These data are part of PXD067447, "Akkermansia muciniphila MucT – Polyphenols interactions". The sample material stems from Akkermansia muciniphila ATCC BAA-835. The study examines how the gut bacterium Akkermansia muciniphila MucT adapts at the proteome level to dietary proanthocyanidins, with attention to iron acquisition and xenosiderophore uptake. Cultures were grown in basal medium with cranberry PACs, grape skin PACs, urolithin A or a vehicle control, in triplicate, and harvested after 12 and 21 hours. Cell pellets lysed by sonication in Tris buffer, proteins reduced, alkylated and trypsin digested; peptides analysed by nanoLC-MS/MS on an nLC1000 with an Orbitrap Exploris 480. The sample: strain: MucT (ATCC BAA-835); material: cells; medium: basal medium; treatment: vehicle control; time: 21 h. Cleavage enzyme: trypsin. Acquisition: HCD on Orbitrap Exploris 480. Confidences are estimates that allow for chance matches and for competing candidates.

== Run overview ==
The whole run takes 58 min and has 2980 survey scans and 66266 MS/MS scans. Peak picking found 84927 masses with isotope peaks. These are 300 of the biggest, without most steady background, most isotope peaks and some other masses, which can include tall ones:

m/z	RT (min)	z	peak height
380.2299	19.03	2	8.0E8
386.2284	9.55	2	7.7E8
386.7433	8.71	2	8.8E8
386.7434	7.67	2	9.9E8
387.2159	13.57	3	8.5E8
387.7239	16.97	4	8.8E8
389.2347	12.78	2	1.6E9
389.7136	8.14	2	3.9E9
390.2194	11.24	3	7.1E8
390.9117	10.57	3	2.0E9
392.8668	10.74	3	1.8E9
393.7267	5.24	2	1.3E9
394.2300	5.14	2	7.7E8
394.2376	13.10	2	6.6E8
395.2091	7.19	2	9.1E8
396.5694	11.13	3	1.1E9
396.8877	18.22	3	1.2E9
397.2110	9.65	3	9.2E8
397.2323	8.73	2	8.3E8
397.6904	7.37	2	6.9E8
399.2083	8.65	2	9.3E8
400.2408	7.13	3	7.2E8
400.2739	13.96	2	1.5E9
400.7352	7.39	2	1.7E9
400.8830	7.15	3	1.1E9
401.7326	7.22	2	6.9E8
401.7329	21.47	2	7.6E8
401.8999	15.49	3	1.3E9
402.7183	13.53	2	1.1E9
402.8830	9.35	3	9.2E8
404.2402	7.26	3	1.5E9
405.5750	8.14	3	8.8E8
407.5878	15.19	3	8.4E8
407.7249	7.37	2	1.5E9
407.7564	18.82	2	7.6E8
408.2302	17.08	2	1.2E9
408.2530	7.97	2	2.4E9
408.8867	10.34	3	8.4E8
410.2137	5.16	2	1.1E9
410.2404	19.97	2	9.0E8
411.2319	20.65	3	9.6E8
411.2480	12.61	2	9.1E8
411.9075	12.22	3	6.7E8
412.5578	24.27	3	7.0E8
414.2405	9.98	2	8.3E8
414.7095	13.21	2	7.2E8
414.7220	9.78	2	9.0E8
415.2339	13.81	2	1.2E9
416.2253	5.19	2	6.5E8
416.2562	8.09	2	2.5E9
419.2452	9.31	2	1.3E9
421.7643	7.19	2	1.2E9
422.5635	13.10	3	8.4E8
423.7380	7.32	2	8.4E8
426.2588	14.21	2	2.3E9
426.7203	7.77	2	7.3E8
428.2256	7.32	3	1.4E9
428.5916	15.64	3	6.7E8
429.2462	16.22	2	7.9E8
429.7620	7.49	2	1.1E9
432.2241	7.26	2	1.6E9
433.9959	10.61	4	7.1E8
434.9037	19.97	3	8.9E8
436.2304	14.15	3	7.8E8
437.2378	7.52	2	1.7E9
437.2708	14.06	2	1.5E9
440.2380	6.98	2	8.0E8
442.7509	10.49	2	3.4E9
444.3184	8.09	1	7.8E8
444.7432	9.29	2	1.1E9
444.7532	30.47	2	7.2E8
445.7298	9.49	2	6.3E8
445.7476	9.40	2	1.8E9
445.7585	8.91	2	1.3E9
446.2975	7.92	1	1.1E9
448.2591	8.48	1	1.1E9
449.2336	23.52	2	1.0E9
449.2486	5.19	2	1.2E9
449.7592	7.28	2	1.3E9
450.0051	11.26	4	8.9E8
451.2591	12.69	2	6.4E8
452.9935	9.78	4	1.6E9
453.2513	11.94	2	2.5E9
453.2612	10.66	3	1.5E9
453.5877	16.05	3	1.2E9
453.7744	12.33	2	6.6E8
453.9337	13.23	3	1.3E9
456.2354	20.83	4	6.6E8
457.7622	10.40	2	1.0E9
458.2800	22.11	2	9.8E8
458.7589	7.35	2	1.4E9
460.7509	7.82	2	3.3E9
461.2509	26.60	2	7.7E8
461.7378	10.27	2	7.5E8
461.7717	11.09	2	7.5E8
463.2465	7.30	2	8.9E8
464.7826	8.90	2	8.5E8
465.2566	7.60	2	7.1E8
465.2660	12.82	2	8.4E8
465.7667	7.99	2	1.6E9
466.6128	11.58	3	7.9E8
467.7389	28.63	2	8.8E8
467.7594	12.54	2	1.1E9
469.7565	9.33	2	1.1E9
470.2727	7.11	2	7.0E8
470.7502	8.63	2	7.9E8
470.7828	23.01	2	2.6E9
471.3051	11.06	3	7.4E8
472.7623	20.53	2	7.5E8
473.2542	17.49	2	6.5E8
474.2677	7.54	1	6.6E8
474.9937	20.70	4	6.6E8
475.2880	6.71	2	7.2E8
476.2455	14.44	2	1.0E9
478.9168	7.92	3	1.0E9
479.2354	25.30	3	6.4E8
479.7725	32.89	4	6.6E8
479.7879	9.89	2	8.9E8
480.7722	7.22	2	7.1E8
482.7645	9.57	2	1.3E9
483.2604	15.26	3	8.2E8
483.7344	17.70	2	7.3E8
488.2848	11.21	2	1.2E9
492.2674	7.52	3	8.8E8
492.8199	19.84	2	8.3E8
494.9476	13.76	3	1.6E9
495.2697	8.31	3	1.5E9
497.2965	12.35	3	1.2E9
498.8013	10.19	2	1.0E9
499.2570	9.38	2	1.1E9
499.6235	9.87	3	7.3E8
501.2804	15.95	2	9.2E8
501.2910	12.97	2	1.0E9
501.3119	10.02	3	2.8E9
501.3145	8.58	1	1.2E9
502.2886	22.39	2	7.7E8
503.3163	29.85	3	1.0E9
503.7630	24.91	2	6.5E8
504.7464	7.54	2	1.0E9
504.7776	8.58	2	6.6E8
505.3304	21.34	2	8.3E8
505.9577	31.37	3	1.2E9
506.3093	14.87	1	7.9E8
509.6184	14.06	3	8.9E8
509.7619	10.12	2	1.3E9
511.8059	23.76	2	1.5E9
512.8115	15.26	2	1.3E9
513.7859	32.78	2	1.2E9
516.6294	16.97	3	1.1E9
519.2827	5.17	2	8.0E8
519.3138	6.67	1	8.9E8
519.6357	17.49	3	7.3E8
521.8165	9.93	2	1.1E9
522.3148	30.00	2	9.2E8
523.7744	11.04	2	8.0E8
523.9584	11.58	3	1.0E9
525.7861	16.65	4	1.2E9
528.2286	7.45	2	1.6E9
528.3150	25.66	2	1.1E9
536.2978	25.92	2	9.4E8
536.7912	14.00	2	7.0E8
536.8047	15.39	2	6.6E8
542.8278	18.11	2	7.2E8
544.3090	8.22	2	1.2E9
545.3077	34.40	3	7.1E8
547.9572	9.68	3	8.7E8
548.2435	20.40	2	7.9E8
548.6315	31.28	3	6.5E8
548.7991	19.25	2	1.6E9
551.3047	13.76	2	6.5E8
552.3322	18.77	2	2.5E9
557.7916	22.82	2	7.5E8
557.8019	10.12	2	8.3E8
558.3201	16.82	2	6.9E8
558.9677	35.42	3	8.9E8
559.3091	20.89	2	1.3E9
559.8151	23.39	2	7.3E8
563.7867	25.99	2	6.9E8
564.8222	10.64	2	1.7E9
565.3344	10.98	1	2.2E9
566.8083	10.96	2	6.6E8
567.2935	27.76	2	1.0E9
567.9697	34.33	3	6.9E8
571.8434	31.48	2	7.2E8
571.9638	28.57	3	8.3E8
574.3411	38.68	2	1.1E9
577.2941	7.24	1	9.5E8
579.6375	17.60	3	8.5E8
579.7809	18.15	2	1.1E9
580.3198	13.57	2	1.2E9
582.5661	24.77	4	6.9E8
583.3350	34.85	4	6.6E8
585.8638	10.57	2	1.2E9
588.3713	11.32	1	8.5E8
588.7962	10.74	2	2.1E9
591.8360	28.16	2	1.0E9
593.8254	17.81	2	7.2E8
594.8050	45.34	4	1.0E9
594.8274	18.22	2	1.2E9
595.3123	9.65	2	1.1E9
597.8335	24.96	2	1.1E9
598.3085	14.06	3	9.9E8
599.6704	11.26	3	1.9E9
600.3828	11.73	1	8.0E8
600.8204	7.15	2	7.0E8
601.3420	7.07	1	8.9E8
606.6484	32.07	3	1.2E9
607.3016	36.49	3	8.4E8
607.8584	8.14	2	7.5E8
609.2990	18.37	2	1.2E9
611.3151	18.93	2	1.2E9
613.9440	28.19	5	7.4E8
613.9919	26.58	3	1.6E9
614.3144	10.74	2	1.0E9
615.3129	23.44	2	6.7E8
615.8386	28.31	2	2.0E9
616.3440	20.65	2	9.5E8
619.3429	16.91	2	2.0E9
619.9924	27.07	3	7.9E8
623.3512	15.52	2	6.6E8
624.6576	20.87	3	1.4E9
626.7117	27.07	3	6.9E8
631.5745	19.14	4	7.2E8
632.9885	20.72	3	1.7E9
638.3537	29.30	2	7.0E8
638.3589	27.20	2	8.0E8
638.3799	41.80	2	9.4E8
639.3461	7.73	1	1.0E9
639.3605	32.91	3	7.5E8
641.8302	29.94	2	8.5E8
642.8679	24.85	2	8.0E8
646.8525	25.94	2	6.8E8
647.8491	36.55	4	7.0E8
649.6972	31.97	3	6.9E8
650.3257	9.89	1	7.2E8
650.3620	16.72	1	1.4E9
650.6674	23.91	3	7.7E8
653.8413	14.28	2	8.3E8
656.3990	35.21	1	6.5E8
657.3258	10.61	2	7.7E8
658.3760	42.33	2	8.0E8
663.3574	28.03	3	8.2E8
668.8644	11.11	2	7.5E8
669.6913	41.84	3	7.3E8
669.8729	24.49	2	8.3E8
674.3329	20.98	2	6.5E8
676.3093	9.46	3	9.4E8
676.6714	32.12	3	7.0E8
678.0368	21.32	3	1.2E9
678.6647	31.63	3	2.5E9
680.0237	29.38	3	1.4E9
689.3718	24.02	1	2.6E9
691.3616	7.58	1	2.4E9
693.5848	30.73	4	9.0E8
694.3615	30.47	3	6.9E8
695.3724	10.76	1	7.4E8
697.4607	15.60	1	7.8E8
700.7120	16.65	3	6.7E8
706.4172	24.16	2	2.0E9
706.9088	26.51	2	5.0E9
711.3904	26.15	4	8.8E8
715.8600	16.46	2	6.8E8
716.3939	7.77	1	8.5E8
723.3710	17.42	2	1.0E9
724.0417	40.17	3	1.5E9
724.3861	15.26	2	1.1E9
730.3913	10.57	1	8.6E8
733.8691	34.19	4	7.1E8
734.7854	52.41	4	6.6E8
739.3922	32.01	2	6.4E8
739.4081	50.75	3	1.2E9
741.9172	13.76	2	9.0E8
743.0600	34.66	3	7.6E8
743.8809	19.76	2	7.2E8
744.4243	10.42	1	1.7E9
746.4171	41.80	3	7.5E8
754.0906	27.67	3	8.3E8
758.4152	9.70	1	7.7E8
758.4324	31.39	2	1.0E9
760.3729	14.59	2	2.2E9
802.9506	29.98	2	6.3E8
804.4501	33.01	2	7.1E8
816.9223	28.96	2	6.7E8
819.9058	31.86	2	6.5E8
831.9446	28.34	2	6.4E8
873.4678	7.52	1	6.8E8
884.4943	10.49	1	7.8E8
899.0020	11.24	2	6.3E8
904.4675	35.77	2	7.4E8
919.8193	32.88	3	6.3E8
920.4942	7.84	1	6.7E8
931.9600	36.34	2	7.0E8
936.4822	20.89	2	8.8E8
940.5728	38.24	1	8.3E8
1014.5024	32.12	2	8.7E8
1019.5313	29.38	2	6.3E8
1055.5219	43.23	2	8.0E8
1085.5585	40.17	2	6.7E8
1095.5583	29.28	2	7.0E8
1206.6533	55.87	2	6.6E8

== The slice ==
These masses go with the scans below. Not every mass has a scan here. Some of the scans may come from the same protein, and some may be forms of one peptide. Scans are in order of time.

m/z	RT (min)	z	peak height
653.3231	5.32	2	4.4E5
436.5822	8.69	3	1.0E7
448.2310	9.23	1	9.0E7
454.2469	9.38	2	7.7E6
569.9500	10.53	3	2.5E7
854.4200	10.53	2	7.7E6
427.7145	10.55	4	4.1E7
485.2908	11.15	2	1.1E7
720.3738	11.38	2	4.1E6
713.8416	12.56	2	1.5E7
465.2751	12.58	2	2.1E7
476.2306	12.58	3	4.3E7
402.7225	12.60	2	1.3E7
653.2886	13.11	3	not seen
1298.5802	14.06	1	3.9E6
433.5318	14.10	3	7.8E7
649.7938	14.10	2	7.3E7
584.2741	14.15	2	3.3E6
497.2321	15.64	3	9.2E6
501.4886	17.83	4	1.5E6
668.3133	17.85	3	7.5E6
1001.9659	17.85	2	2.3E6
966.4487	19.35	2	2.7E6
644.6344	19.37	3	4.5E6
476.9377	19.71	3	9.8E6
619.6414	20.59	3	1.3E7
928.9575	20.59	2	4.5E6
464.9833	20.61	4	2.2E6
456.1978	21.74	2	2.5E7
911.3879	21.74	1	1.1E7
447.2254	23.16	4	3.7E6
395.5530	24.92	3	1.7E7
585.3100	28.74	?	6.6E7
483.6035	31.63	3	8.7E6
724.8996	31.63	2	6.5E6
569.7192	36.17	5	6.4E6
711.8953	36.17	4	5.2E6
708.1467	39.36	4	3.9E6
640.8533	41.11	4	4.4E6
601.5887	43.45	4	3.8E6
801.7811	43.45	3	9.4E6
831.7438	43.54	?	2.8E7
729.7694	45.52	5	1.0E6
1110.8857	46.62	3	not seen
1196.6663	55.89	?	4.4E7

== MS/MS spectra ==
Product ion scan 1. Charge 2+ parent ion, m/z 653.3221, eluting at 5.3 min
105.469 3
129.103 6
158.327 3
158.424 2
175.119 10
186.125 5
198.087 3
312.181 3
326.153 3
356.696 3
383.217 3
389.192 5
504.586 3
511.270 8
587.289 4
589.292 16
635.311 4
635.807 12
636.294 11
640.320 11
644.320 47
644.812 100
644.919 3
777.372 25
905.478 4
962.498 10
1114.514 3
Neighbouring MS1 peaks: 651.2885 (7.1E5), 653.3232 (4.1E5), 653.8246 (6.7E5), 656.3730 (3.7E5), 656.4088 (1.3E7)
Plausible peptides:
#1 QSQGKHEQAHR: 99%
Source protein: Uncharacterized phage-associated protein-like protein (Amuc_2017, B2UP56)
Ion assignments: prec-NH3²⁺ 644.812, prec-H2O²⁺ 644.320, y6 777.372, y10²⁺ 589.292, y5 640.320, y8 962.498, y1 175.119, y4 511.270, internal GK 186.125, y6²⁺ 389.192, y7 905.478, b10-NH3 1114.514, y2 312.181, b2-H2O 198.087, y3 383.217

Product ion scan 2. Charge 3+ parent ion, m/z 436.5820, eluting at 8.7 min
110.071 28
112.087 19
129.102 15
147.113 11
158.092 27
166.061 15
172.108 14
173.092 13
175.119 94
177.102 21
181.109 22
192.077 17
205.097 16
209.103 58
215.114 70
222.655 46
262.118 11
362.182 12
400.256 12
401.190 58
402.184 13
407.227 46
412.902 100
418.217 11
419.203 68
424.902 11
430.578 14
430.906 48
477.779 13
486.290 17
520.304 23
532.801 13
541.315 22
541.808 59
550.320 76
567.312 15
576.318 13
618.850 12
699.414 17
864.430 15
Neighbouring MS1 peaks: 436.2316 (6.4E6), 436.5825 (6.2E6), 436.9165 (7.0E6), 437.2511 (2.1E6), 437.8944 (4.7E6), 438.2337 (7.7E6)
Plausible peptides:
#1 AHQLREELRR: 99%
Source protein: Thioredoxin family protein (Amuc_2067, B2UPA6)
Ion assignments: y9³⁺ 412.902, y1 175.119, y8²⁺ 550.320, y8-NH3²⁺ 541.808, b2 209.103, prec-NH3³⁺ 430.906, y3²⁺ 222.655, Imm-H 110.071, y1-NH3 158.092, y8-H2O²⁺ 541.315, a2 181.109, Imm-R-NH3 112.087, y7²⁺ 486.290, b9²⁺ 567.312, b7 864.430, prec-H2O³⁺ 430.578, y7-NH3²⁺ 477.779, y9²⁺ 618.850

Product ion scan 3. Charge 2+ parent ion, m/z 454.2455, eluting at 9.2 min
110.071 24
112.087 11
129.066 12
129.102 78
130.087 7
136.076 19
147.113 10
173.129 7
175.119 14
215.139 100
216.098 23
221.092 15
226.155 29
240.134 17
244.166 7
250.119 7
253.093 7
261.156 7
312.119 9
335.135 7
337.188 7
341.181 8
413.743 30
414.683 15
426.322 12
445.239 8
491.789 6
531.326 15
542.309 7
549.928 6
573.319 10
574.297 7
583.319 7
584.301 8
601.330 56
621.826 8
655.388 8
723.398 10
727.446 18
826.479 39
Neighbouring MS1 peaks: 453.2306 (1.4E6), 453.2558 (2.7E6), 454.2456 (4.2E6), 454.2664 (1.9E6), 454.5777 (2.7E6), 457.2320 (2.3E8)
Plausible peptides:
#1 DHLNPGVR: 35%
Source protein: tRNA-2-methylthio-N(6)-dimethylallyladenosine synthase (miaB, B2UQE7), if the peptide is right
Ion assignments: Imm-H 110.071, y1 175.119, Imm-R-NH3 112.087, prec-H2O²⁺ 445.239, y6 655.388, b2 253.093, y5 542.309

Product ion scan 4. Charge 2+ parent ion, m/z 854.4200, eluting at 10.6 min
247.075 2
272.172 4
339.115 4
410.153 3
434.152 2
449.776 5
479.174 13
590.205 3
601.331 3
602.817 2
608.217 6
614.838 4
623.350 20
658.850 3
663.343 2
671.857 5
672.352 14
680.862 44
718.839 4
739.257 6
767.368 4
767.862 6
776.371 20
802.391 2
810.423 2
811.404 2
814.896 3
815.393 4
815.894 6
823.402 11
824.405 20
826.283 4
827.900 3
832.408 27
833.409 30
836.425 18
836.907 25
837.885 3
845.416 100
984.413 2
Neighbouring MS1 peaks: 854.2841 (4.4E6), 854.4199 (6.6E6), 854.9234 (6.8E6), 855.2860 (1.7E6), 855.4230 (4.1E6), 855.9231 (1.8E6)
Plausible peptides:
#1 MTDDFAERTGRRPR: 90%
Source protein: methylmalonyl-CoA mutase (Amuc_1983, B2UNS8)
Ion assignments: prec-H2O²⁺ 845.416, y11²⁺ 680.862, y10²⁺ 623.350, y11-NH3²⁺ 672.352, internal TDDF 479.174, y7²⁺ 449.776, y11-H2O²⁺ 671.857, b13²⁺ 767.368, b12²⁺ 718.839, y2 272.172, y10-NH3²⁺ 614.838

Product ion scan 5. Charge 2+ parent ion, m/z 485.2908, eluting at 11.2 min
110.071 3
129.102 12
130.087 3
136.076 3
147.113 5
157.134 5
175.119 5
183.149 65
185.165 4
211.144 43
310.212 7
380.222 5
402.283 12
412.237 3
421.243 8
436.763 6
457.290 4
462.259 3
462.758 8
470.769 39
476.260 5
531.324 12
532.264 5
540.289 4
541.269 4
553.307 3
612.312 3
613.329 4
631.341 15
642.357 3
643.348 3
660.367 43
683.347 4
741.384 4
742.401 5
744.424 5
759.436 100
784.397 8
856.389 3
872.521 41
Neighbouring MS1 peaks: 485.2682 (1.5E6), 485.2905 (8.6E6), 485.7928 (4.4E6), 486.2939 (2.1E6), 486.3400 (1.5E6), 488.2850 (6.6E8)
Plausible peptides:
#1 PLVEEVRK: 99%
Source protein: methylmalonyl-CoA mutase (Amuc_1983, B2UNS8)
Ion assignments: y6 759.436, a2 183.149, y5 660.367, b2 211.144, y7 872.521, y4 531.324, y1-H2O 129.102, y3 402.283, b4-H2O 421.243, b3 310.212, y7²⁺ 436.763, y6²⁺ 380.222, y1 147.113, y5-H2O 642.357, b7²⁺ 412.237, y1-NH3 130.087

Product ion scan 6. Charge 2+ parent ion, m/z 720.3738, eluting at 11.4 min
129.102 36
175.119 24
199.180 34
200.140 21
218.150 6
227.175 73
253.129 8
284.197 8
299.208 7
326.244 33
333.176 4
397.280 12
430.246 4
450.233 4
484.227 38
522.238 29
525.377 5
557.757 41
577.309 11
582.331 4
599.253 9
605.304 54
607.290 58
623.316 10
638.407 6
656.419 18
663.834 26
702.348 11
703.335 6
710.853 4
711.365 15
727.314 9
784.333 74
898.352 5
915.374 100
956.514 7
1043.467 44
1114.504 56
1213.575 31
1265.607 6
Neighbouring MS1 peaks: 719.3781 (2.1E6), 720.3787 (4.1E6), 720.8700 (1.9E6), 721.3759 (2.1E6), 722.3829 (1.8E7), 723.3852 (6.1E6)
Plausible peptides:
#1 ILVAKMGQDGHDR: 99%
Source protein: methylmalonyl-CoA mutase (Amuc_1983, B2UNS8)
Ion assignments: y8 915.374, y7 784.333, b2 227.175, y11²⁺ 607.290, y10 1114.504, y9 1043.467, y10²⁺ 557.757, y4 484.227, a2 199.180, b3 326.244, y11 1213.575, y9²⁺ 522.238, y12²⁺ 663.834, y1 175.119, internal AK 200.140, b6 656.419, prec-H2O²⁺ 711.365, b4 397.280, y5 599.253, y6 727.314, internal LVA 284.197, internal VAK 299.208, b6-H2O 638.407, y8-NH3 898.352, b5 525.377, internal VAKM 430.246

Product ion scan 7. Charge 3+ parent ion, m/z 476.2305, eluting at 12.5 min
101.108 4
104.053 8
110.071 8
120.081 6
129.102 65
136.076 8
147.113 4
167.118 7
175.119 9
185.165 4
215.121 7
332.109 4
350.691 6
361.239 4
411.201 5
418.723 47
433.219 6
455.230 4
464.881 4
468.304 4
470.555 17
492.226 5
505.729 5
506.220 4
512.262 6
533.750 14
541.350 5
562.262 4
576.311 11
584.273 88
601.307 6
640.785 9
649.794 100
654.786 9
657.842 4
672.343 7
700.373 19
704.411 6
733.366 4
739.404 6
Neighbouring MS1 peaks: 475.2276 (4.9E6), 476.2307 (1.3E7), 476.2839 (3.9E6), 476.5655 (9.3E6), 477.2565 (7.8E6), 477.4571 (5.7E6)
Plausible peptides:
#1 KMTDDFAERTGR: 90%
Source protein: methylmalonyl-CoA mutase (Amuc_1983, B2UNS8)
Ion assignments: y11²⁺ 649.794, y10²⁺ 584.273, y7²⁺ 418.723, prec-NH3³⁺ 470.555, y9²⁺ 533.750, y11-H2O²⁺ 640.785, y1 175.119, Imm-M 104.053, y6-NH3 672.343, y5-NH3 601.307, Imm-F 120.081, a1 101.108, internal TDD 332.109

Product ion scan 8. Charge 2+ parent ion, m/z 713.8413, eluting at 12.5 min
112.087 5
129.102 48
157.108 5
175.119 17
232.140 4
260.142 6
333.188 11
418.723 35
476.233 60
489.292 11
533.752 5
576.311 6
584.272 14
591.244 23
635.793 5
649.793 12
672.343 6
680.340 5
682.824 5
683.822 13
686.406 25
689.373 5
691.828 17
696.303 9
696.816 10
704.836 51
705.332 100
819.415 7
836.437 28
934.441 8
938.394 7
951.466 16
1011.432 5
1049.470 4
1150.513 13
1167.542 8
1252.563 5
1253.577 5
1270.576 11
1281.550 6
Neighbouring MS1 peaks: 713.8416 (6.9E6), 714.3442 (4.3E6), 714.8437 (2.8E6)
The same neutral mass as scan 7, in a different charge state and at about the same time. Recurring here: scan 7's y1, y7²⁺, y9²⁺, y10²⁺ and y11²⁺.
Plausible peptides:
#1 KMTDDFAERTGR: 99%
Source protein: methylmalonyl-CoA mutase (Amuc_1983, B2UNS8)
Ion assignments: prec-NH3²⁺ 705.332, y8²⁺ 476.233, prec-H2O²⁺ 704.836, y7²⁺ 418.723, y7 836.437, b5 591.244, y1 175.119, y8 951.466, y10²⁺ 584.272, y10-NH3 1150.513, y11²⁺ 649.793, y3 333.188, y4 489.292, y8-NH3 934.441, y10 1167.542, y7-NH3 819.415, b8 938.394, b2 260.142, y11-NH3 1281.550, y6-NH3 672.343, y1-H2O 157.108, Imm-R-NH3 112.087, b11+i 1253.577, y9²⁺ 533.752, b11 1252.563, y6 689.373, y9-NH3 1049.470, y2 232.140

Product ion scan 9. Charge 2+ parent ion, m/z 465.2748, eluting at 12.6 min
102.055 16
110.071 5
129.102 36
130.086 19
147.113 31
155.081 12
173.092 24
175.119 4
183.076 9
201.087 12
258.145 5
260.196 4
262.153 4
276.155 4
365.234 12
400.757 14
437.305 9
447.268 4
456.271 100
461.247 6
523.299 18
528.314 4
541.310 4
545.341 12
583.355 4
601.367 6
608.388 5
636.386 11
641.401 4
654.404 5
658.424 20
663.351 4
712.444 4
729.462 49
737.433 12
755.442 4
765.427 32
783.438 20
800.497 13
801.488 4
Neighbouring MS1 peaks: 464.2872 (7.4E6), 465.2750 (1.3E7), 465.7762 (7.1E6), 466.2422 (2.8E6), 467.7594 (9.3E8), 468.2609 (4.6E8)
Plausible peptides:
#1 EAALRLEK: 99%
Source protein: Thioredoxin family protein (Amuc_2067, B2UPA6)
Ion assignments: prec-H2O²⁺ 456.271, y6 729.462, y1-H2O 129.102, b7-H2O 765.427, y1 147.113, a2 173.092, b7 783.438, y5 658.424, y1-NH3 130.086, b5-H2O 523.299, a1 102.055, y7²⁺ 400.757, y7 800.497, y4 545.341, b2 201.087, y6²⁺ 365.234, b6-H2O 636.386, b2-H2O 183.076, y2-H2O 258.145, y4-NH3 528.314, a7 755.442, b5 541.310, y2 276.155, y5-NH3 641.401, b5-H2O²⁺ 262.153

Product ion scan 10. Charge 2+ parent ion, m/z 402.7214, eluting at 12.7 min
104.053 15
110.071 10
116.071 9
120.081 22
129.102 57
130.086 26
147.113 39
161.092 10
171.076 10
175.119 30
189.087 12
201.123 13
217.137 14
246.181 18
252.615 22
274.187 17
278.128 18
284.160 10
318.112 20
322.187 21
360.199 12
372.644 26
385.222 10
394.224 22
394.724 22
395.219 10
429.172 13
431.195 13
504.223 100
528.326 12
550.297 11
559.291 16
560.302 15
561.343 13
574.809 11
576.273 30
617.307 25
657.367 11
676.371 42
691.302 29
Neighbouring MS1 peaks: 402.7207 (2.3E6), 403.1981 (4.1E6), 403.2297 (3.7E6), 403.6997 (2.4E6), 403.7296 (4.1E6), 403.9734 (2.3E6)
Plausible peptides:
#1 MLADAGVK: 75%
Source protein: tRNA-2-methylthio-N(6)-dimethylallyladenosine synthase (miaB, B2UQE7), if the peptide is right
Ion assignments: y1-H2O 129.102, y1 147.113, y1-NH3 130.086, y2 246.181, y6 560.302, Imm-M 104.053, a2 217.137, b4 431.195

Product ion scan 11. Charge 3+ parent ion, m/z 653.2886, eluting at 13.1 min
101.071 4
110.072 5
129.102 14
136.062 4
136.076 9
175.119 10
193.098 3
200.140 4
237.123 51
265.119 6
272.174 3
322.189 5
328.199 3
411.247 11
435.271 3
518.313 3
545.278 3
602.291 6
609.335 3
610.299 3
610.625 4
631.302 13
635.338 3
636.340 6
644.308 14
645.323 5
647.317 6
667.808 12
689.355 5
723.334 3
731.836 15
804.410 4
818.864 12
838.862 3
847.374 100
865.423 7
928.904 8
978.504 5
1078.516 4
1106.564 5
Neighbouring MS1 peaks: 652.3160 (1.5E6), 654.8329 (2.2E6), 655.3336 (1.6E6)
Plausible peptides:
#1 TYGC(pam)QMNERDSEQVAR: 90%
Source protein: tRNA-2-methylthio-N(6)-dimethylallyladenosine synthase (miaB, B2UQE7)
Ion assignments: y14²⁺ 847.374, a2 237.123, y12²⁺ 731.836, y11²⁺ 667.808, y13²⁺ 818.864, y1 175.119, Imm-Y 136.076, y15²⁺ 928.904, b2 265.119, y10²⁺ 602.291, y6 689.355, Imm-Q 101.071, y12-NH3²⁺ 723.334, y3-NH3 328.199, y14-NH3²⁺ 838.862

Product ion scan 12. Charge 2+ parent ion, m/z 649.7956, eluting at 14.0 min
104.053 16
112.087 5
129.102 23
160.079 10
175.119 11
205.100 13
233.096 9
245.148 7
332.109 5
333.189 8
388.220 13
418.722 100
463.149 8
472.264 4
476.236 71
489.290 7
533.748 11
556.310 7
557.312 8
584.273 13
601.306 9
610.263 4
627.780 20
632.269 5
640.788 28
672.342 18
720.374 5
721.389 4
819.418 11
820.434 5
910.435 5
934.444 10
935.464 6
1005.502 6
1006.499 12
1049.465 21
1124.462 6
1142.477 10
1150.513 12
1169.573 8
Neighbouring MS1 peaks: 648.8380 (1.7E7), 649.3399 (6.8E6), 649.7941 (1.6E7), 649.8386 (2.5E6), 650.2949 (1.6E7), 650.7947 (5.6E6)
Compared with scan 8, the neutral mass is about 128.09 Da lighter. The peaks in common include that scan's y1, y3, y4, y7²⁺, y8²⁺, y9²⁺ and y10²⁺. Shifted by that mass: that scan's b5 to 463.149 (b4 here), b11 to 1124.462 (b10 here).
Plausible peptides:
#1 MTDDFAERTGR: 99%
Source protein: methylmalonyl-CoA mutase (Amuc_1983, B2UNS8)
Ion assignments: y7²⁺ 418.722, y8²⁺ 476.236, prec-H2O²⁺ 640.788, y9-NH3 1049.465, y6-NH3 672.342, Imm-M 104.053, y10²⁺ 584.273, a2 205.100, y10-NH3 1150.513, y9²⁺ 533.748, y7-NH3 819.418, y1 175.119, y8-NH3 934.444, b2 233.096, y5-NH3 601.306, b4 463.149, y3 333.189, y4 489.290, b10 1124.462, Imm-R-NH3 112.087, internal TDD 332.109, y4-NH3 472.264

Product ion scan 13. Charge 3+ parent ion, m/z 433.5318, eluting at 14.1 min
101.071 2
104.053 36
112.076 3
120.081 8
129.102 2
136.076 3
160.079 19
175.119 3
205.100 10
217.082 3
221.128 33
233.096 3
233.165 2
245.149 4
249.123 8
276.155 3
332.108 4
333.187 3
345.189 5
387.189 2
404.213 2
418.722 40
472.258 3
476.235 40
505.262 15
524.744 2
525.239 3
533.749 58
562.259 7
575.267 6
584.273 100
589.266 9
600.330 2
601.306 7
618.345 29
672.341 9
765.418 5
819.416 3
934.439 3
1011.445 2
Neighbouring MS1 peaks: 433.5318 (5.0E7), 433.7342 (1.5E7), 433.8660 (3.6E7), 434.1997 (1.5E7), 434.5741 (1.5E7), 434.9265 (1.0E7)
The same neutral mass as scan 12, at another charge and at about the same time. Recurring here: that scan's b2, y1, y3, y7²⁺, y8²⁺, y9²⁺ and y10²⁺.
Plausible peptides:
#1 MTDDFAERTGR: 99%
Source protein: methylmalonyl-CoA mutase (Amuc_1983, B2UNS8)
Ion assignments: y10²⁺ 584.273, y9²⁺ 533.749, y7²⁺ 418.722, y8²⁺ 476.235, Imm-M 104.053, a2 205.100, y6-NH3 672.341, Imm-F 120.081, y5-NH3 601.306, y10-H2O²⁺ 575.267, y6²⁺ 345.189, y4²⁺ 245.149, internal TDD 332.108, b2 233.096, y1 175.119, internal TD 217.082, y3 333.187, y4-NH3 472.258, y7-NH3 819.416, y9-NH3²⁺ 525.239, y8-NH3 934.439, y9-H2O²⁺ 524.744
Probable co-eluting peptide: TFITQEK/2 at m/z 433.73, with b2 249.123, y2 276.155, y3 404.213, y4 505.262, y5 618.345, y6 765.418

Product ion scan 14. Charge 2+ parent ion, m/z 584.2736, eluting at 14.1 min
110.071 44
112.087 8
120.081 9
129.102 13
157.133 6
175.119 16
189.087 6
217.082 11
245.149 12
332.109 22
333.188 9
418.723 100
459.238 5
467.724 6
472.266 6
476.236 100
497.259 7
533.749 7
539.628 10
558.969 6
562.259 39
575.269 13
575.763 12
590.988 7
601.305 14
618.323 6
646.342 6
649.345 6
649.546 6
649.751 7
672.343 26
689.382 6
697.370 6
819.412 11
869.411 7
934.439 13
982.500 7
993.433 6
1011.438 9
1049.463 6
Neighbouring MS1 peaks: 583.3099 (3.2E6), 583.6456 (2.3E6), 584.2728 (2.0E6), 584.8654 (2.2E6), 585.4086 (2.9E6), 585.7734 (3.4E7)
Against scan 13, the neutral mass is about 131.04 Da lighter. Shared peaks include scan 13's y1, y3, y7²⁺, y8²⁺ and y9²⁺.
Plausible peptides:
#1 TDDFAERTGR: 99%
Source protein: methylmalonyl-CoA mutase (Amuc_1983, B2UNS8)
Ion assignments: y7²⁺ 418.723, y8²⁺ 476.236, y6-NH3 672.343, b3 332.109, y1 175.119, y5-NH3 601.305, y8-NH3 934.439, prec-H2O²⁺ 575.269, prec-NH3²⁺ 575.763, b2 217.082, y7-NH3 819.412, y3 333.188, Imm-F 120.081, Imm-R-NH3 112.087, y9²⁺ 533.749, a2 189.087, y8-NH3²⁺ 467.724, y4-NH3 472.266, y9-NH3 1049.463, b9 993.433

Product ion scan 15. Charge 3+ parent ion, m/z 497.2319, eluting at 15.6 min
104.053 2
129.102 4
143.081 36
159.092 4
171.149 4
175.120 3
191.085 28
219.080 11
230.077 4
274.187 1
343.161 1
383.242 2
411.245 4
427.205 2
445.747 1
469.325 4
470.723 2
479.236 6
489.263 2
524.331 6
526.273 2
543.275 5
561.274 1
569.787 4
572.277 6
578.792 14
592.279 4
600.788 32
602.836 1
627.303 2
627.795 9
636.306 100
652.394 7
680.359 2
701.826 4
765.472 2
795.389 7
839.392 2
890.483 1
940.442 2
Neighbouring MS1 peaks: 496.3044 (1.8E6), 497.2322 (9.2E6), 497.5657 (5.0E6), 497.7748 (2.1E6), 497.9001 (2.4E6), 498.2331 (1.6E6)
Plausible peptides:
#1 SMAGWTC(pam)RVHRD: 75%
Source protein: Lipoprotein (Amuc_0341, B2UMX4), if the peptide is right
Ion assignments: y10²⁺ 636.306, y9²⁺ 600.788, a2 191.085, b2 219.080, y10-NH3²⁺ 627.795, y7²⁺ 479.236, y8²⁺ 572.277, y11²⁺ 701.826, Imm-W 159.092, y9-NH3²⁺ 592.279, y7-NH3 940.442, Imm-M 104.053, y10-H2O²⁺ 627.303, y6-NH3 839.392, y4 526.273, y7-NH3²⁺ 470.723, y3 427.205

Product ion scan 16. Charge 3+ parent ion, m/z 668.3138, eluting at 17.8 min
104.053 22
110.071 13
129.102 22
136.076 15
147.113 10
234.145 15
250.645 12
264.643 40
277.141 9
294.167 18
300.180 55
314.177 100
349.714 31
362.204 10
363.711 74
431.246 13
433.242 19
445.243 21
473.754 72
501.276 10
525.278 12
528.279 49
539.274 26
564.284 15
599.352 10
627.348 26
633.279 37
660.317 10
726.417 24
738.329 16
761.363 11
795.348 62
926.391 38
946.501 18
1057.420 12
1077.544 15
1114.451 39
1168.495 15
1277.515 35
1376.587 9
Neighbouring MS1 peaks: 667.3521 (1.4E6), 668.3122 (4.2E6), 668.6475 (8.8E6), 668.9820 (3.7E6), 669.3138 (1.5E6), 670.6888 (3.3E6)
Plausible peptides:
#1 HRPHVVYGMMGC(pam)MAQSK: 75%
Source protein: tRNA-2-methylthio-N(6)-dimethylallyladenosine synthase (miaB, B2UQE7), if the peptide is right
Ion assignments: b5²⁺ 314.177, b6²⁺ 363.711, b8²⁺ 473.754, y7 795.348, b4 528.279, b4²⁺ 264.643, y10 1114.451, y8 926.391, y11 1277.515, b9²⁺ 539.274, b5 627.348, b6 726.417, y1-H2O 129.102, Imm-M 104.053, b7²⁺ 445.243, y4 433.242, b8 946.501, b2 294.167, y6 738.329, Imm-Y 136.076, y2 234.145, y5 564.284, b9 1077.544, Imm-H 110.071, y9 1057.420, a5 599.352, y1 147.113, y3 362.204, y12 1376.587, b2-NH3 277.141

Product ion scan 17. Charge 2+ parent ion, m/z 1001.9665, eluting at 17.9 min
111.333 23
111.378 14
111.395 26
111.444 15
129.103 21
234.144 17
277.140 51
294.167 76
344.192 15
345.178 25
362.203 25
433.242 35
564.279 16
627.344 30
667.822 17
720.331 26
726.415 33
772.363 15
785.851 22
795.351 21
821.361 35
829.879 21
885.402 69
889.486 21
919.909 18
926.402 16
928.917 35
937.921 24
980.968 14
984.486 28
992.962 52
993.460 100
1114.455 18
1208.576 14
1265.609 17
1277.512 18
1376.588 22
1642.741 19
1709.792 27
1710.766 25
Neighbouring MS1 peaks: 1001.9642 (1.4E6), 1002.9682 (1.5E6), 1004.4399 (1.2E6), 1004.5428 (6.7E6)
Plausible peptides:
#1 HRPHVVYGMMGC(pam)MAQSK: 90%
Source protein: tRNA-2-methylthio-N(6)-dimethylallyladenosine synthase (miaB, B2UQE7)
Ion assignments: prec-NH3²⁺ 993.460, b2 294.167, b15²⁺ 885.402, prec-H2O²⁺ 992.962, b2-NH3 277.140, b16²⁺ 928.917, b14²⁺ 821.361, y4 433.242, b6 726.415, b5 627.344, y15 1709.792, b12²⁺ 720.331, y3-NH3 345.178, y3 362.203, b13²⁺ 785.851, y12 1376.588, y7 795.351, b7 889.486, y1-H2O 129.103, y10 1114.455, b16-H2O²⁺ 919.909, y11 1277.512, y2 234.144, b11 1265.609, y5 564.279, y8 926.402, y3-H2O 344.192, b10 1208.576

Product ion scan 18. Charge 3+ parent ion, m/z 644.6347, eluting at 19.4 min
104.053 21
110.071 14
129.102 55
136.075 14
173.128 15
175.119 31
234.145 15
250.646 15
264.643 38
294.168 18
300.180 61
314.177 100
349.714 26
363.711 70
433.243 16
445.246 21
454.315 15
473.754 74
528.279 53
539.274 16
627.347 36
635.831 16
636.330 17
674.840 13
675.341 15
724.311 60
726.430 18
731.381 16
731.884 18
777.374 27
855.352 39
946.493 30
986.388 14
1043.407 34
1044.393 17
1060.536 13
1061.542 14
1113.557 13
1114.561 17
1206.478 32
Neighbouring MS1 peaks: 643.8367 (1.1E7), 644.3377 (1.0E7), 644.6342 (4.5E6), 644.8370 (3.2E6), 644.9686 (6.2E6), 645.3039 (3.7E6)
Relative to scan 17, this peptide measures about 71.04 Da lighter. Shared peaks include scan 17's b2, b5, y2 and y4. Moved by the same mass: scan 17's y7 to 724.311, y8 to 855.352, y10 to 1043.407, y11 to 1206.478.
Plausible peptides:
#1 HRPHVVYGMMGCMAQSK: 99%
Source protein: tRNA-2-methylthio-N(6)-dimethylallyladenosine synthase (miaB, B2UQE7)
Ion assignments: b5²⁺ 314.177, b8²⁺ 473.754, b6²⁺ 363.711, y7 724.311, y1-H2O 129.102, b4 528.279, y8 855.352, b4²⁺ 264.643, b5 627.347, y10 1043.407, y11 1206.478, b8 946.493, b7²⁺ 445.246, Imm-M 104.053, b2 294.168, b9²⁺ 539.274, y4 433.243, y2 234.145, Imm-H 110.071, Imm-Y 136.075, y9 986.388

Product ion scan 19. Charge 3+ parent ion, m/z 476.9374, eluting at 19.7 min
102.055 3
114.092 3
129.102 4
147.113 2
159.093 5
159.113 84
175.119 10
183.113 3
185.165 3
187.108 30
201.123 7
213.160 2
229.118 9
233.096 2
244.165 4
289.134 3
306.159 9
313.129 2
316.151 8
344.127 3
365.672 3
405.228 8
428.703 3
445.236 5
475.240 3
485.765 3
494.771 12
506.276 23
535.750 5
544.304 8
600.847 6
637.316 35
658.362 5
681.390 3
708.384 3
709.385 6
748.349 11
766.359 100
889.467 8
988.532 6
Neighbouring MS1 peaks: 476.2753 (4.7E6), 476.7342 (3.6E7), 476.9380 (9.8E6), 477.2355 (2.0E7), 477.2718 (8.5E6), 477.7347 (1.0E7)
Plausible peptides:
#1 LDLVVGTQKYHR: 99%
Source protein: tRNA-2-methylthio-N(6)-dimethylallyladenosine synthase (miaB, B2UQE7)
Ion assignments: y8²⁺ 494.771, y1 175.119, b2 229.118, y7 889.467, y9²⁺ 544.304, a2 201.123, y8 988.532, y10²⁺ 600.847, y11²⁺ 658.362, y7²⁺ 445.236, y3 475.240, y8-H2O²⁺ 485.765
Probable co-eluting peptide: SVEMTVMR/2 at m/z 476.73, with b2 187.108, y2 306.159, b3 316.151, y3 405.228, y4 506.276, y5 637.316, y6 766.359

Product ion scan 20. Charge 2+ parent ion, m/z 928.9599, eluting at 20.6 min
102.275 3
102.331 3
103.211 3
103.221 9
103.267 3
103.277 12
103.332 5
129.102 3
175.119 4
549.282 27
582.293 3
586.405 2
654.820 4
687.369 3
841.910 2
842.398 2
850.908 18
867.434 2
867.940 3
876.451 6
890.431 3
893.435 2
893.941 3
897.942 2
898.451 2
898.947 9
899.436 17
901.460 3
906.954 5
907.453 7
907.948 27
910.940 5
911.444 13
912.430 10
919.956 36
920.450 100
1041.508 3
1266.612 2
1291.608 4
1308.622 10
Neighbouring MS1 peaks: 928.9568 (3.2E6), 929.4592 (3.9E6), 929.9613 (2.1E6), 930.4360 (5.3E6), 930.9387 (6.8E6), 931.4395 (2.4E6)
Plausible peptides:
#1 RPYRNETYLDLC(pam)SR: 40%
Source protein: tRNA-2-methylthio-N(6)-dimethylallyladenosine synthase (miaB, B2UQE7), if the peptide is right
Ion assignments: prec-NH3²⁺ 920.450, prec-H2O²⁺ 919.956, y4 549.282, y13²⁺ 850.908, b10 1308.622, b10-NH3 1291.608, b10²⁺ 654.820, y1 175.119, b5 687.369, y8 1041.508, y13-NH3²⁺ 842.398

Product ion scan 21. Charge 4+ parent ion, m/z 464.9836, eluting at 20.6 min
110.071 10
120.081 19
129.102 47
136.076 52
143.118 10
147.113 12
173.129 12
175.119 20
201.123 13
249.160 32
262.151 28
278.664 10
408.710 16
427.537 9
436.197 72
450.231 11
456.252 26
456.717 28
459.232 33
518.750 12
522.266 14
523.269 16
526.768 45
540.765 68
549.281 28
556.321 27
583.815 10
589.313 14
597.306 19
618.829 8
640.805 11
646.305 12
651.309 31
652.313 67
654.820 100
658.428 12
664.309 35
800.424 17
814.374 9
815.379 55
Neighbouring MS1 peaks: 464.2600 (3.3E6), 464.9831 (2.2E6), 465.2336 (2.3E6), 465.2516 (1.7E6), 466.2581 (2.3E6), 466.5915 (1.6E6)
Plausible peptides:
#1 RPYRNETYLDLC(pam)SR: 90%
Source protein: tRNA-2-methylthio-N(6)-dimethylallyladenosine synthase (miaB, B2UQE7)
Ion assignments: b10²⁺ 654.820, y3 436.197, b8²⁺ 540.765, Imm-Y 136.076, y5 664.309, b7²⁺ 459.232, y2 262.151, y4 549.281, y1 175.119, b9²⁺ 597.306, b6²⁺ 408.710, b7-H2O²⁺ 450.231

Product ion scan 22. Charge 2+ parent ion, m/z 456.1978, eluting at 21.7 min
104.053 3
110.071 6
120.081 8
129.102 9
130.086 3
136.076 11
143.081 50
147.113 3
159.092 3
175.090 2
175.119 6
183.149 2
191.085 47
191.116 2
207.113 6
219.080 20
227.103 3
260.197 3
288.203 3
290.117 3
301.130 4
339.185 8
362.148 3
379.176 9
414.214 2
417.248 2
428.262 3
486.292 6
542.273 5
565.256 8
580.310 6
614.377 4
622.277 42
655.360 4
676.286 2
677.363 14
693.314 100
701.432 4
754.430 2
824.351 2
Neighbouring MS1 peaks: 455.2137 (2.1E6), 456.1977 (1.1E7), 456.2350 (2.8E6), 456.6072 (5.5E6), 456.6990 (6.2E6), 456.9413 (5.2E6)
Plausible peptides:
#1 SMAGWTCR: 99%
Source protein: Lipoprotein (Amuc_0341, B2UMX4)
Ion assignments: y6 693.314, a2 191.085, y5 622.277, b2 219.080, y3 379.176, y4 565.256, y1 175.119, Imm-W 159.092, y3-NH3 362.148, Imm-M 104.053, b3 290.117, y6-NH3 676.286, y7 824.351
Probable co-eluting peptide: HYLQLVKPELK/3 at m/z 456.61, with y1 147.113, y2 260.197, b2 301.130, b3 414.214, y4 486.292, b4 542.273, b5 655.360, b6 754.430

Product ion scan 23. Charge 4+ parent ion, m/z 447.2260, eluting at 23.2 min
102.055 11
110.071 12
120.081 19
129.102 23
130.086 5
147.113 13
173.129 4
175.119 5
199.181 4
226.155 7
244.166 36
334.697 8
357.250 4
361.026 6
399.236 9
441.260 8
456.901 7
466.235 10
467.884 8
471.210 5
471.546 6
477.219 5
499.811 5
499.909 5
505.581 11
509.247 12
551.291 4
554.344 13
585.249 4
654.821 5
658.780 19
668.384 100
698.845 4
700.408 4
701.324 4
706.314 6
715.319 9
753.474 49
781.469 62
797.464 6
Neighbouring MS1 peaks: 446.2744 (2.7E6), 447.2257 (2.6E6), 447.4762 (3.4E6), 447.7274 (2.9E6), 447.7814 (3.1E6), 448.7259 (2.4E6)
Plausible peptides: none found

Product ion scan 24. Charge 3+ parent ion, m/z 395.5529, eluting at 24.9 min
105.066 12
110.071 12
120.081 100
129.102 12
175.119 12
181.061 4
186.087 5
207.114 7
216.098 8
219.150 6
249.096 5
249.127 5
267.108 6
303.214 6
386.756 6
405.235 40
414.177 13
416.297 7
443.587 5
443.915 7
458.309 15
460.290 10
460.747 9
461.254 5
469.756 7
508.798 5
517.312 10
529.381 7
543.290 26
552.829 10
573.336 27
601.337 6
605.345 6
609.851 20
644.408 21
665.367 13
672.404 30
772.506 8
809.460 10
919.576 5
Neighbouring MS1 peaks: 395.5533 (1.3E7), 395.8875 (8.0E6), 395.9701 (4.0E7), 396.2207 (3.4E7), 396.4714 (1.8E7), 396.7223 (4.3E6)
Plausible peptides:
#1 VFEHVDGILR: 99%
Source protein: tRNA-2-methylthio-N(6)-dimethylallyladenosine synthase (miaB, B2UQE7)
Ion assignments: Imm-F 120.081, y7²⁺ 405.235, y6 672.404, y5 573.336, y9²⁺ 543.290, y4 458.309, internal FEH 414.177, y1 175.119, Imm-H 110.071, y7 809.460, y8-H2O²⁺ 460.747, y8²⁺ 469.756, internal EH 267.108, a2 219.150
Probable co-eluting peptide: FSQNANFKDLLKR/4 at m/z 395.97, with y2 303.214, y3 416.297, y4 529.381, y5 644.408, y6 772.506, y7 919.576

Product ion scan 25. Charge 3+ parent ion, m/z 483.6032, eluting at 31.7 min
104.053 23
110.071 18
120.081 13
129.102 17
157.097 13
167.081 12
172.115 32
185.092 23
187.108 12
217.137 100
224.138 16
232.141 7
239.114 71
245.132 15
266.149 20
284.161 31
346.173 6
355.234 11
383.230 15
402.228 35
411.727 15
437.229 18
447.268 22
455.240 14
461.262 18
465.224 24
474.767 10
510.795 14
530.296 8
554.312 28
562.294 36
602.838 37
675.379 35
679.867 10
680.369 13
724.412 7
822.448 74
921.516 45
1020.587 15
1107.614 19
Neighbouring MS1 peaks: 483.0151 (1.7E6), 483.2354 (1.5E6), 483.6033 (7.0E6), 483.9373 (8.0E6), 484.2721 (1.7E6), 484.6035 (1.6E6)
Plausible peptides:
#1 MLPSVVFLDSKGR: 99%
Source protein: Thioredoxin family protein (Amuc_2067, B2UPA6)
Ion assignments: a2 217.137, y7 822.448, y8 921.516, y11²⁺ 602.838, y5 562.294, y11³⁺ 402.228, y6 675.379, internal PSV 284.161, y10²⁺ 554.312, internal PS 185.092, Imm-M 104.053, y4 447.268, internal PSV-H2O 266.149, y10 1107.614, y8²⁺ 461.262, y4²⁺ 224.138, y7²⁺ 411.727, internal PSVV 383.230, b2 245.132, y9 1020.587, y9²⁺ 510.795, internal PS-CO 157.097, Imm-F 120.081, internal PS-H2O 167.081, internal SV 187.108, internal PSVVF 530.296, y2 232.141

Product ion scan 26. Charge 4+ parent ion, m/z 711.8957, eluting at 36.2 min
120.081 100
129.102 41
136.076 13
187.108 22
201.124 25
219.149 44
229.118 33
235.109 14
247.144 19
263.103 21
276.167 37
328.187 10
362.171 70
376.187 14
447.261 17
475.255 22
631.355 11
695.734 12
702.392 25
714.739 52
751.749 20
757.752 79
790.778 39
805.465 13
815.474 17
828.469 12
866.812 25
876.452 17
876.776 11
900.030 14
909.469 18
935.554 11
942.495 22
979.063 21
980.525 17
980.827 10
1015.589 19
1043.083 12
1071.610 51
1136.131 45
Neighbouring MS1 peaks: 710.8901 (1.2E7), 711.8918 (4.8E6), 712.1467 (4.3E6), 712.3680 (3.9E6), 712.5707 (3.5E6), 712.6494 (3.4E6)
Plausible peptides:
#1 VFDLVEGGASAASLREKVSLLAEKAQR: 99%
Source protein: Thioredoxin family protein (Amuc_2067, B2UPA6)
Ion assignments: Imm-F 120.081, y22³⁺ 757.752, b3 362.171, y21³⁺ 714.739, y21²⁺ 1071.610, y22²⁺ 1136.131, a2 219.149, y23³⁺ 790.778, internal DL 229.118, internal SL 201.124, y25³⁺ 866.812, y6 702.392, b4 475.255, internal VS 187.108, internal FD 263.103, y18²⁺ 979.063, b2 247.144, y9 1015.589, a4 447.261, y7 815.474, internal FDL 376.187, y16²⁺ 900.030, internal FD-CO 235.109, y20³⁺ 695.734, y24³⁺ 828.469, y17²⁺ 935.554, y5 631.355, internal DLV 328.187

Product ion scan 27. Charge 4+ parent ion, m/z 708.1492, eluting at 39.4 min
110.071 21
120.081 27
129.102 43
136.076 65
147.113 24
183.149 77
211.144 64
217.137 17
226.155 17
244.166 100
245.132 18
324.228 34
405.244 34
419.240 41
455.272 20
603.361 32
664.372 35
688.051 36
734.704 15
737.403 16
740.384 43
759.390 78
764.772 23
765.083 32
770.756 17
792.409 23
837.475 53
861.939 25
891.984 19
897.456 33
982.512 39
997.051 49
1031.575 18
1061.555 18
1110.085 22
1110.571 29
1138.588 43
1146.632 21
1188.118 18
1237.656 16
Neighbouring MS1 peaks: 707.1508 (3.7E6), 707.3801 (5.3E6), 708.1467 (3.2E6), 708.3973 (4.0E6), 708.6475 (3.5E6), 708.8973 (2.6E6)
Plausible peptides:
#1 IRFVSPHPIGFRQDLVQAFTYLPK: 90%
Source protein: tRNA-2-methylthio-N(6)-dimethylallyladenosine synthase (miaB, B2UQE7)
Ion assignments: y2 244.166, internal PI-CO 183.149, Imm-Y 136.076, internal PI 211.144, b7 837.475, y17²⁺ 997.051, y1-H2O 129.102, b7²⁺ 419.240, b18³⁺ 688.051, b17³⁺ 664.372, b5 603.361, Imm-F 120.081, y1 147.113, b20-H2O²⁺ 1146.632, Imm-H 110.071, y15²⁺ 891.984, b18²⁺ 1031.575, y2-H2O 226.155, b20³⁺ 770.756

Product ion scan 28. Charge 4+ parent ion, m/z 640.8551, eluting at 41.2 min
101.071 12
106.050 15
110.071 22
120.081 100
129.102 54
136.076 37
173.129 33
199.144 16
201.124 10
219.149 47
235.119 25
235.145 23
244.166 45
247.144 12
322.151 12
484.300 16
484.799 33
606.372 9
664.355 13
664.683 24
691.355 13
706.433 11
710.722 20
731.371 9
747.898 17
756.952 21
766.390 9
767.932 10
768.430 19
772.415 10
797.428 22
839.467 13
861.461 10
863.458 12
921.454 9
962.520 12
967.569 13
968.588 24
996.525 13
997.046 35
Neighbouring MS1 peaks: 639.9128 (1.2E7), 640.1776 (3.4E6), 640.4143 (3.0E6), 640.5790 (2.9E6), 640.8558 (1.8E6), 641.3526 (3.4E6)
Plausible peptides:
#1 FVSPHPIGFRQDLVQAFTYLPK: 90%
Source protein: tRNA-2-methylthio-N(6)-dimethylallyladenosine synthase (miaB, B2UQE7)
Ion assignments: Imm-F 120.081, y1-H2O 129.102, a2 219.149, y2 244.166, Imm-Y 136.076, y17²⁺ 997.046, internal PH 235.119, b14²⁺ 797.428, Imm-H 110.071, y18³⁺ 710.722, y6 768.430, b13²⁺ 747.898, b12²⁺ 691.355, y7 839.467, b2 247.144, internal SPH 322.151, Imm-Q 101.071, b15²⁺ 861.461

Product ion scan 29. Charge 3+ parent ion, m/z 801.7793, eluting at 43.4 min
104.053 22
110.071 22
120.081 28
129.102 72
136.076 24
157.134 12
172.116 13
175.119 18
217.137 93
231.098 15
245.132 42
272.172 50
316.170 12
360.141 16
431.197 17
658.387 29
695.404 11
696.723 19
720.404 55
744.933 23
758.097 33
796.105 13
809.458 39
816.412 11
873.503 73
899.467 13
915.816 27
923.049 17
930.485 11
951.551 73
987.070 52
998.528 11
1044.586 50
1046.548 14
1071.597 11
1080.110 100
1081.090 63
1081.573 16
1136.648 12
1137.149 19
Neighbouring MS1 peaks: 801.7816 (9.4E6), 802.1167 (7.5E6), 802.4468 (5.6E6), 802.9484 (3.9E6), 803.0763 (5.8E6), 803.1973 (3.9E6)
Plausible peptides:
#1 MLADAGVKEVTLLGQIVNRYGR: 99%
Source protein: tRNA-2-methylthio-N(6)-dimethylallyladenosine synthase (miaB, B2UQE7)
Ion assignments: y20²⁺ 1080.110, a2 217.137, y17²⁺ 951.551, y15²⁺ 873.503, y20³⁺ 720.404, y18²⁺ 987.070, y19²⁺ 1044.586, b2 245.132, y14²⁺ 809.458, y21³⁺ 758.097, Imm-Y 136.076, y13²⁺ 744.933, Imm-M 104.053, y19³⁺ 696.723, y21²⁺+i 1137.149, y1 175.119, y16²⁺ 923.049, b4 431.197, prec-NH3³⁺ 796.105, y21²⁺ 1136.648, b3 316.170, y20-NH3²⁺ 1071.597, y12²⁺ 695.404

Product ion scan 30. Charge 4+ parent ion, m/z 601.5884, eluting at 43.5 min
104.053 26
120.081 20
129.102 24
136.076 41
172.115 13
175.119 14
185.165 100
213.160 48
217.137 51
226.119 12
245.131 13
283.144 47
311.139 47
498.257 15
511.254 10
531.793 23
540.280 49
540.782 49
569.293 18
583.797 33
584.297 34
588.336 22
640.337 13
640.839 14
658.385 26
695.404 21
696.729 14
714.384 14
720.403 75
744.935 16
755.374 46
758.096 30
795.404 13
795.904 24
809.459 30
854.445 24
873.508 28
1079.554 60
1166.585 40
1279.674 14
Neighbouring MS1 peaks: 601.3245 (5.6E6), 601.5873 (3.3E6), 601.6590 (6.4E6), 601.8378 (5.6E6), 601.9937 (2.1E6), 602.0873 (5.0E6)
Same neutral mass as scan 29, at another charge and at about the same time. Shared peaks include scan 29's y1, y12²⁺, y13²⁺, y14²⁺, y15²⁺, y19³⁺, y20³⁺ and y21³⁺.
Plausible peptides:
#1 MLADAGVKEVTLLGQIVNRYGR: 99%
Source protein: tRNA-2-methylthio-N(6)-dimethylallyladenosine synthase (miaB, B2UQE7)
Ion assignments: y20³⁺ 720.403, a2 217.137, Imm-Y 136.076, y21³⁺ 758.096, y14²⁺ 809.459, y15²⁺ 873.508, y18³⁺ 658.385, Imm-M 104.053, y9²⁺ 531.793, y10²⁺ 588.336, y12²⁺ 695.404, y13²⁺ 744.935, y1 175.119, y19³⁺ 696.729, b2 245.131
Probable co-eluting peptide: IVYFISPQVWAWHR/3 at m/z 601.33, with b2 213.160, y3 498.257, y4 569.293, y5 755.374, y6 854.445, y8 1079.554, y9 1166.585, y10 1279.674

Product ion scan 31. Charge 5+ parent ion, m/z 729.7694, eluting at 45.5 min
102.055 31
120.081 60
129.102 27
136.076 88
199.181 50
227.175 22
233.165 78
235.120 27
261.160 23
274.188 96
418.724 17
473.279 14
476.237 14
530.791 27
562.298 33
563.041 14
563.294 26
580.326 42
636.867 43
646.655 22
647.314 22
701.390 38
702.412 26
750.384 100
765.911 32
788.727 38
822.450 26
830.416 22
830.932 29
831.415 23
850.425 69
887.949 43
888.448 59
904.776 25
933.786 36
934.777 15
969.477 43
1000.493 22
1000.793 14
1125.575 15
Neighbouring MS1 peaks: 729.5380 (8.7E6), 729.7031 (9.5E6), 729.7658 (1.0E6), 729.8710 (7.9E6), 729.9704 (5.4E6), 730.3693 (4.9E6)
Plausible peptides:
#1 LITGVYAQSYGQDPLVEEVRKMTDDFAERTGR: 90%
Source protein: methylmalonyl-CoA mutase (Amuc_1983, B2UNS8)
Ion assignments: y19³⁺ 750.384, Imm-Y 136.076, y22³⁺ 850.425, Imm-F 120.081, a2 199.181, y20³⁺ 788.727, y24³⁺ 933.786, Imm-E 102.055, y23³⁺ 904.776, y21³⁺ 831.415, y16³⁺ 647.314, b2 227.175, y7²⁺ 418.724, y8²⁺ 476.237

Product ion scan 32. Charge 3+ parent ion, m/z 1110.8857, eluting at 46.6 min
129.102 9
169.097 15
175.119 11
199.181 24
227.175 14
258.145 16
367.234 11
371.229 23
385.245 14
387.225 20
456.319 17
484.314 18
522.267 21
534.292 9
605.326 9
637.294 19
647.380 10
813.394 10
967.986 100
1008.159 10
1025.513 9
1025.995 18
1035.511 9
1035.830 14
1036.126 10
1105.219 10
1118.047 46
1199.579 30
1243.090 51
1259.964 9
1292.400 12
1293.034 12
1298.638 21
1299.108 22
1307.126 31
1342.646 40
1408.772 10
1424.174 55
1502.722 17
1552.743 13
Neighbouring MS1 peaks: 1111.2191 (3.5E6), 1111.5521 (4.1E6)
Plausible peptides:
#1 LITGVYAQSYGQDPLVEEVRKMTDDFAER: 99%
Source protein: methylmalonyl-CoA mutase (Amuc_1983, B2UNS8)
Ion assignments: y16²⁺ 967.986, y24²⁺ 1424.174, y21²⁺ 1243.090, y19²⁺ 1118.047, y23²⁺ 1342.646, y22²⁺ 1307.126, y20²⁺ 1199.579, a2 199.181, internal ITGV 371.229, y4 522.267, y5 637.294, b5 484.314, a5 456.319, internal TGV 258.145, b4 385.245, b2 227.175, y27²⁺ 1552.743, b4-H2O 367.234, y1 175.119, y13²⁺ 813.394, prec-NH3³⁺ 1105.219, b6 647.380, y17²⁺ 1025.513

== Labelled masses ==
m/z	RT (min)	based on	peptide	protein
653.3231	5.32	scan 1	QSQGKHEQAHR	Uncharacterized phage-associated protein-like protein (B2UP56)
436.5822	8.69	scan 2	AHQLREELRR	Thioredoxin family protein (B2UPA6)
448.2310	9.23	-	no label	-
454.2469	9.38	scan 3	DHLNPGVR (only a guess)	miaB, if the peptide is right
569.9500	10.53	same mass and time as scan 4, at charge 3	MTDDFAERTGRRPR	methylmalonyl-CoA mutase (B2UNS8)
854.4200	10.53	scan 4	MTDDFAERTGRRPR	methylmalonyl-CoA mutase (B2UNS8)
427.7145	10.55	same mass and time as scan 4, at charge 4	MTDDFAERTGRRPR	methylmalonyl-CoA mutase (B2UNS8)
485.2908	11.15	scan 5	PLVEEVRK	methylmalonyl-CoA mutase (B2UNS8)
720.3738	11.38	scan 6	ILVAKMGQDGHDR	methylmalonyl-CoA mutase (B2UNS8)
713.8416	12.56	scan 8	KMTDDFAERTGR	methylmalonyl-CoA mutase (B2UNS8)
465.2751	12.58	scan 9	EAALRLEK	Thioredoxin family protein (B2UPA6)
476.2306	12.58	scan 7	KMTDDFAERTGR	methylmalonyl-CoA mutase (B2UNS8)
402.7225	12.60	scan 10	MLADAGVK (uncertain)	miaB, if the peptide is right
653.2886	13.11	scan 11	TYGC(pam)QMNERDSEQVAR	miaB
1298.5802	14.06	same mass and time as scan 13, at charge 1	MTDDFAERTGR	methylmalonyl-CoA mutase (B2UNS8)
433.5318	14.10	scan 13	MTDDFAERTGR	methylmalonyl-CoA mutase (B2UNS8)
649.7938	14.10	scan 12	MTDDFAERTGR	methylmalonyl-CoA mutase (B2UNS8)
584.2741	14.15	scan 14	TDDFAERTGR	methylmalonyl-CoA mutase (B2UNS8)
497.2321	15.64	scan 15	SMAGWTC(pam)RVHRD (uncertain)	Lipoprotein (B2UMX4), if the peptide is right
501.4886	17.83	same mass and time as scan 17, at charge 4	HRPHVVYGMMGC(pam)MAQSK	miaB
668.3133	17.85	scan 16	HRPHVVYGMMGC(pam)MAQSK (uncertain)	miaB, if the peptide is right
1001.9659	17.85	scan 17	HRPHVVYGMMGC(pam)MAQSK	miaB
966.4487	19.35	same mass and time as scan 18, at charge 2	HRPHVVYGMMGCMAQSK	miaB
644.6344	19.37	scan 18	HRPHVVYGMMGCMAQSK	miaB
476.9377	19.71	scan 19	LDLVVGTQKYHR	miaB
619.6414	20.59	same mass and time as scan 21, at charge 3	RPYRNETYLDLC(pam)SR	miaB
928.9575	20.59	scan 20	RPYRNETYLDLC(pam)SR (only a guess)	miaB, if the peptide is right
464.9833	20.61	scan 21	RPYRNETYLDLC(pam)SR	miaB
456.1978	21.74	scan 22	SMAGWTCR	Lipoprotein (B2UMX4)
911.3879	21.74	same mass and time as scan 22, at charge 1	SMAGWTCR	Lipoprotein (B2UMX4)
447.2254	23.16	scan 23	no label	-
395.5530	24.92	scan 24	VFEHVDGILR	miaB
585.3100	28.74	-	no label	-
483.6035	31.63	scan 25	MLPSVVFLDSKGR	Thioredoxin family protein (B2UPA6)
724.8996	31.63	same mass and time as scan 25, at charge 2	MLPSVVFLDSKGR	Thioredoxin family protein (B2UPA6)
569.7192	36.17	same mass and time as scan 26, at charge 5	VFDLVEGGASAASLREKVSLLAEKAQR	Thioredoxin family protein (B2UPA6)
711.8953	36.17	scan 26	VFDLVEGGASAASLREKVSLLAEKAQR	Thioredoxin family protein (B2UPA6)
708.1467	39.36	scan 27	IRFVSPHPIGFRQDLVQAFTYLPK	miaB
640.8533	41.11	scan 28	FVSPHPIGFRQDLVQAFTYLPK	miaB
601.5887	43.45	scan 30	MLADAGVKEVTLLGQIVNRYGR	miaB
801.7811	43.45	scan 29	MLADAGVKEVTLLGQIVNRYGR	miaB
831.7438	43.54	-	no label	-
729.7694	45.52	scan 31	LITGVYAQSYGQDPLVEEVRKMTDDFAERTGR	methylmalonyl-CoA mutase (B2UNS8)
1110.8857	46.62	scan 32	LITGVYAQSYGQDPLVEEVRKMTDDFAER	methylmalonyl-CoA mutase (B2UNS8)
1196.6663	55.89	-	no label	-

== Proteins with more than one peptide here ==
- Scans 2, 9, 25 and 26: 4 peptides of Thioredoxin family protein (Amuc_2067, B2UPA6). These scans cover residues 110-149, 210-217 and 313-322 of its 331 residues.
- Scans 4, 5, 6, 7, 8, 12, 13, 14, 31 and 32: 8 peptides of methylmalonyl-CoA mutase (Amuc_1983, B2UNS8). These scans cover residues 551-598 of its 714 residues.
- Scans 11, 17, 18, 19, 21, 24, 27, 28, 29 and 30: 8 peptides of tRNA-2-methylthio-N(6)-dimethylallyladenosine synthase (miaB, B2UQE7). These scans cover residues 8-23, 70-86, 97-118, 200-221, 248-271 and 293-306 of its 458 residues. Scans 3, 10, 16 and 20 may belong here too.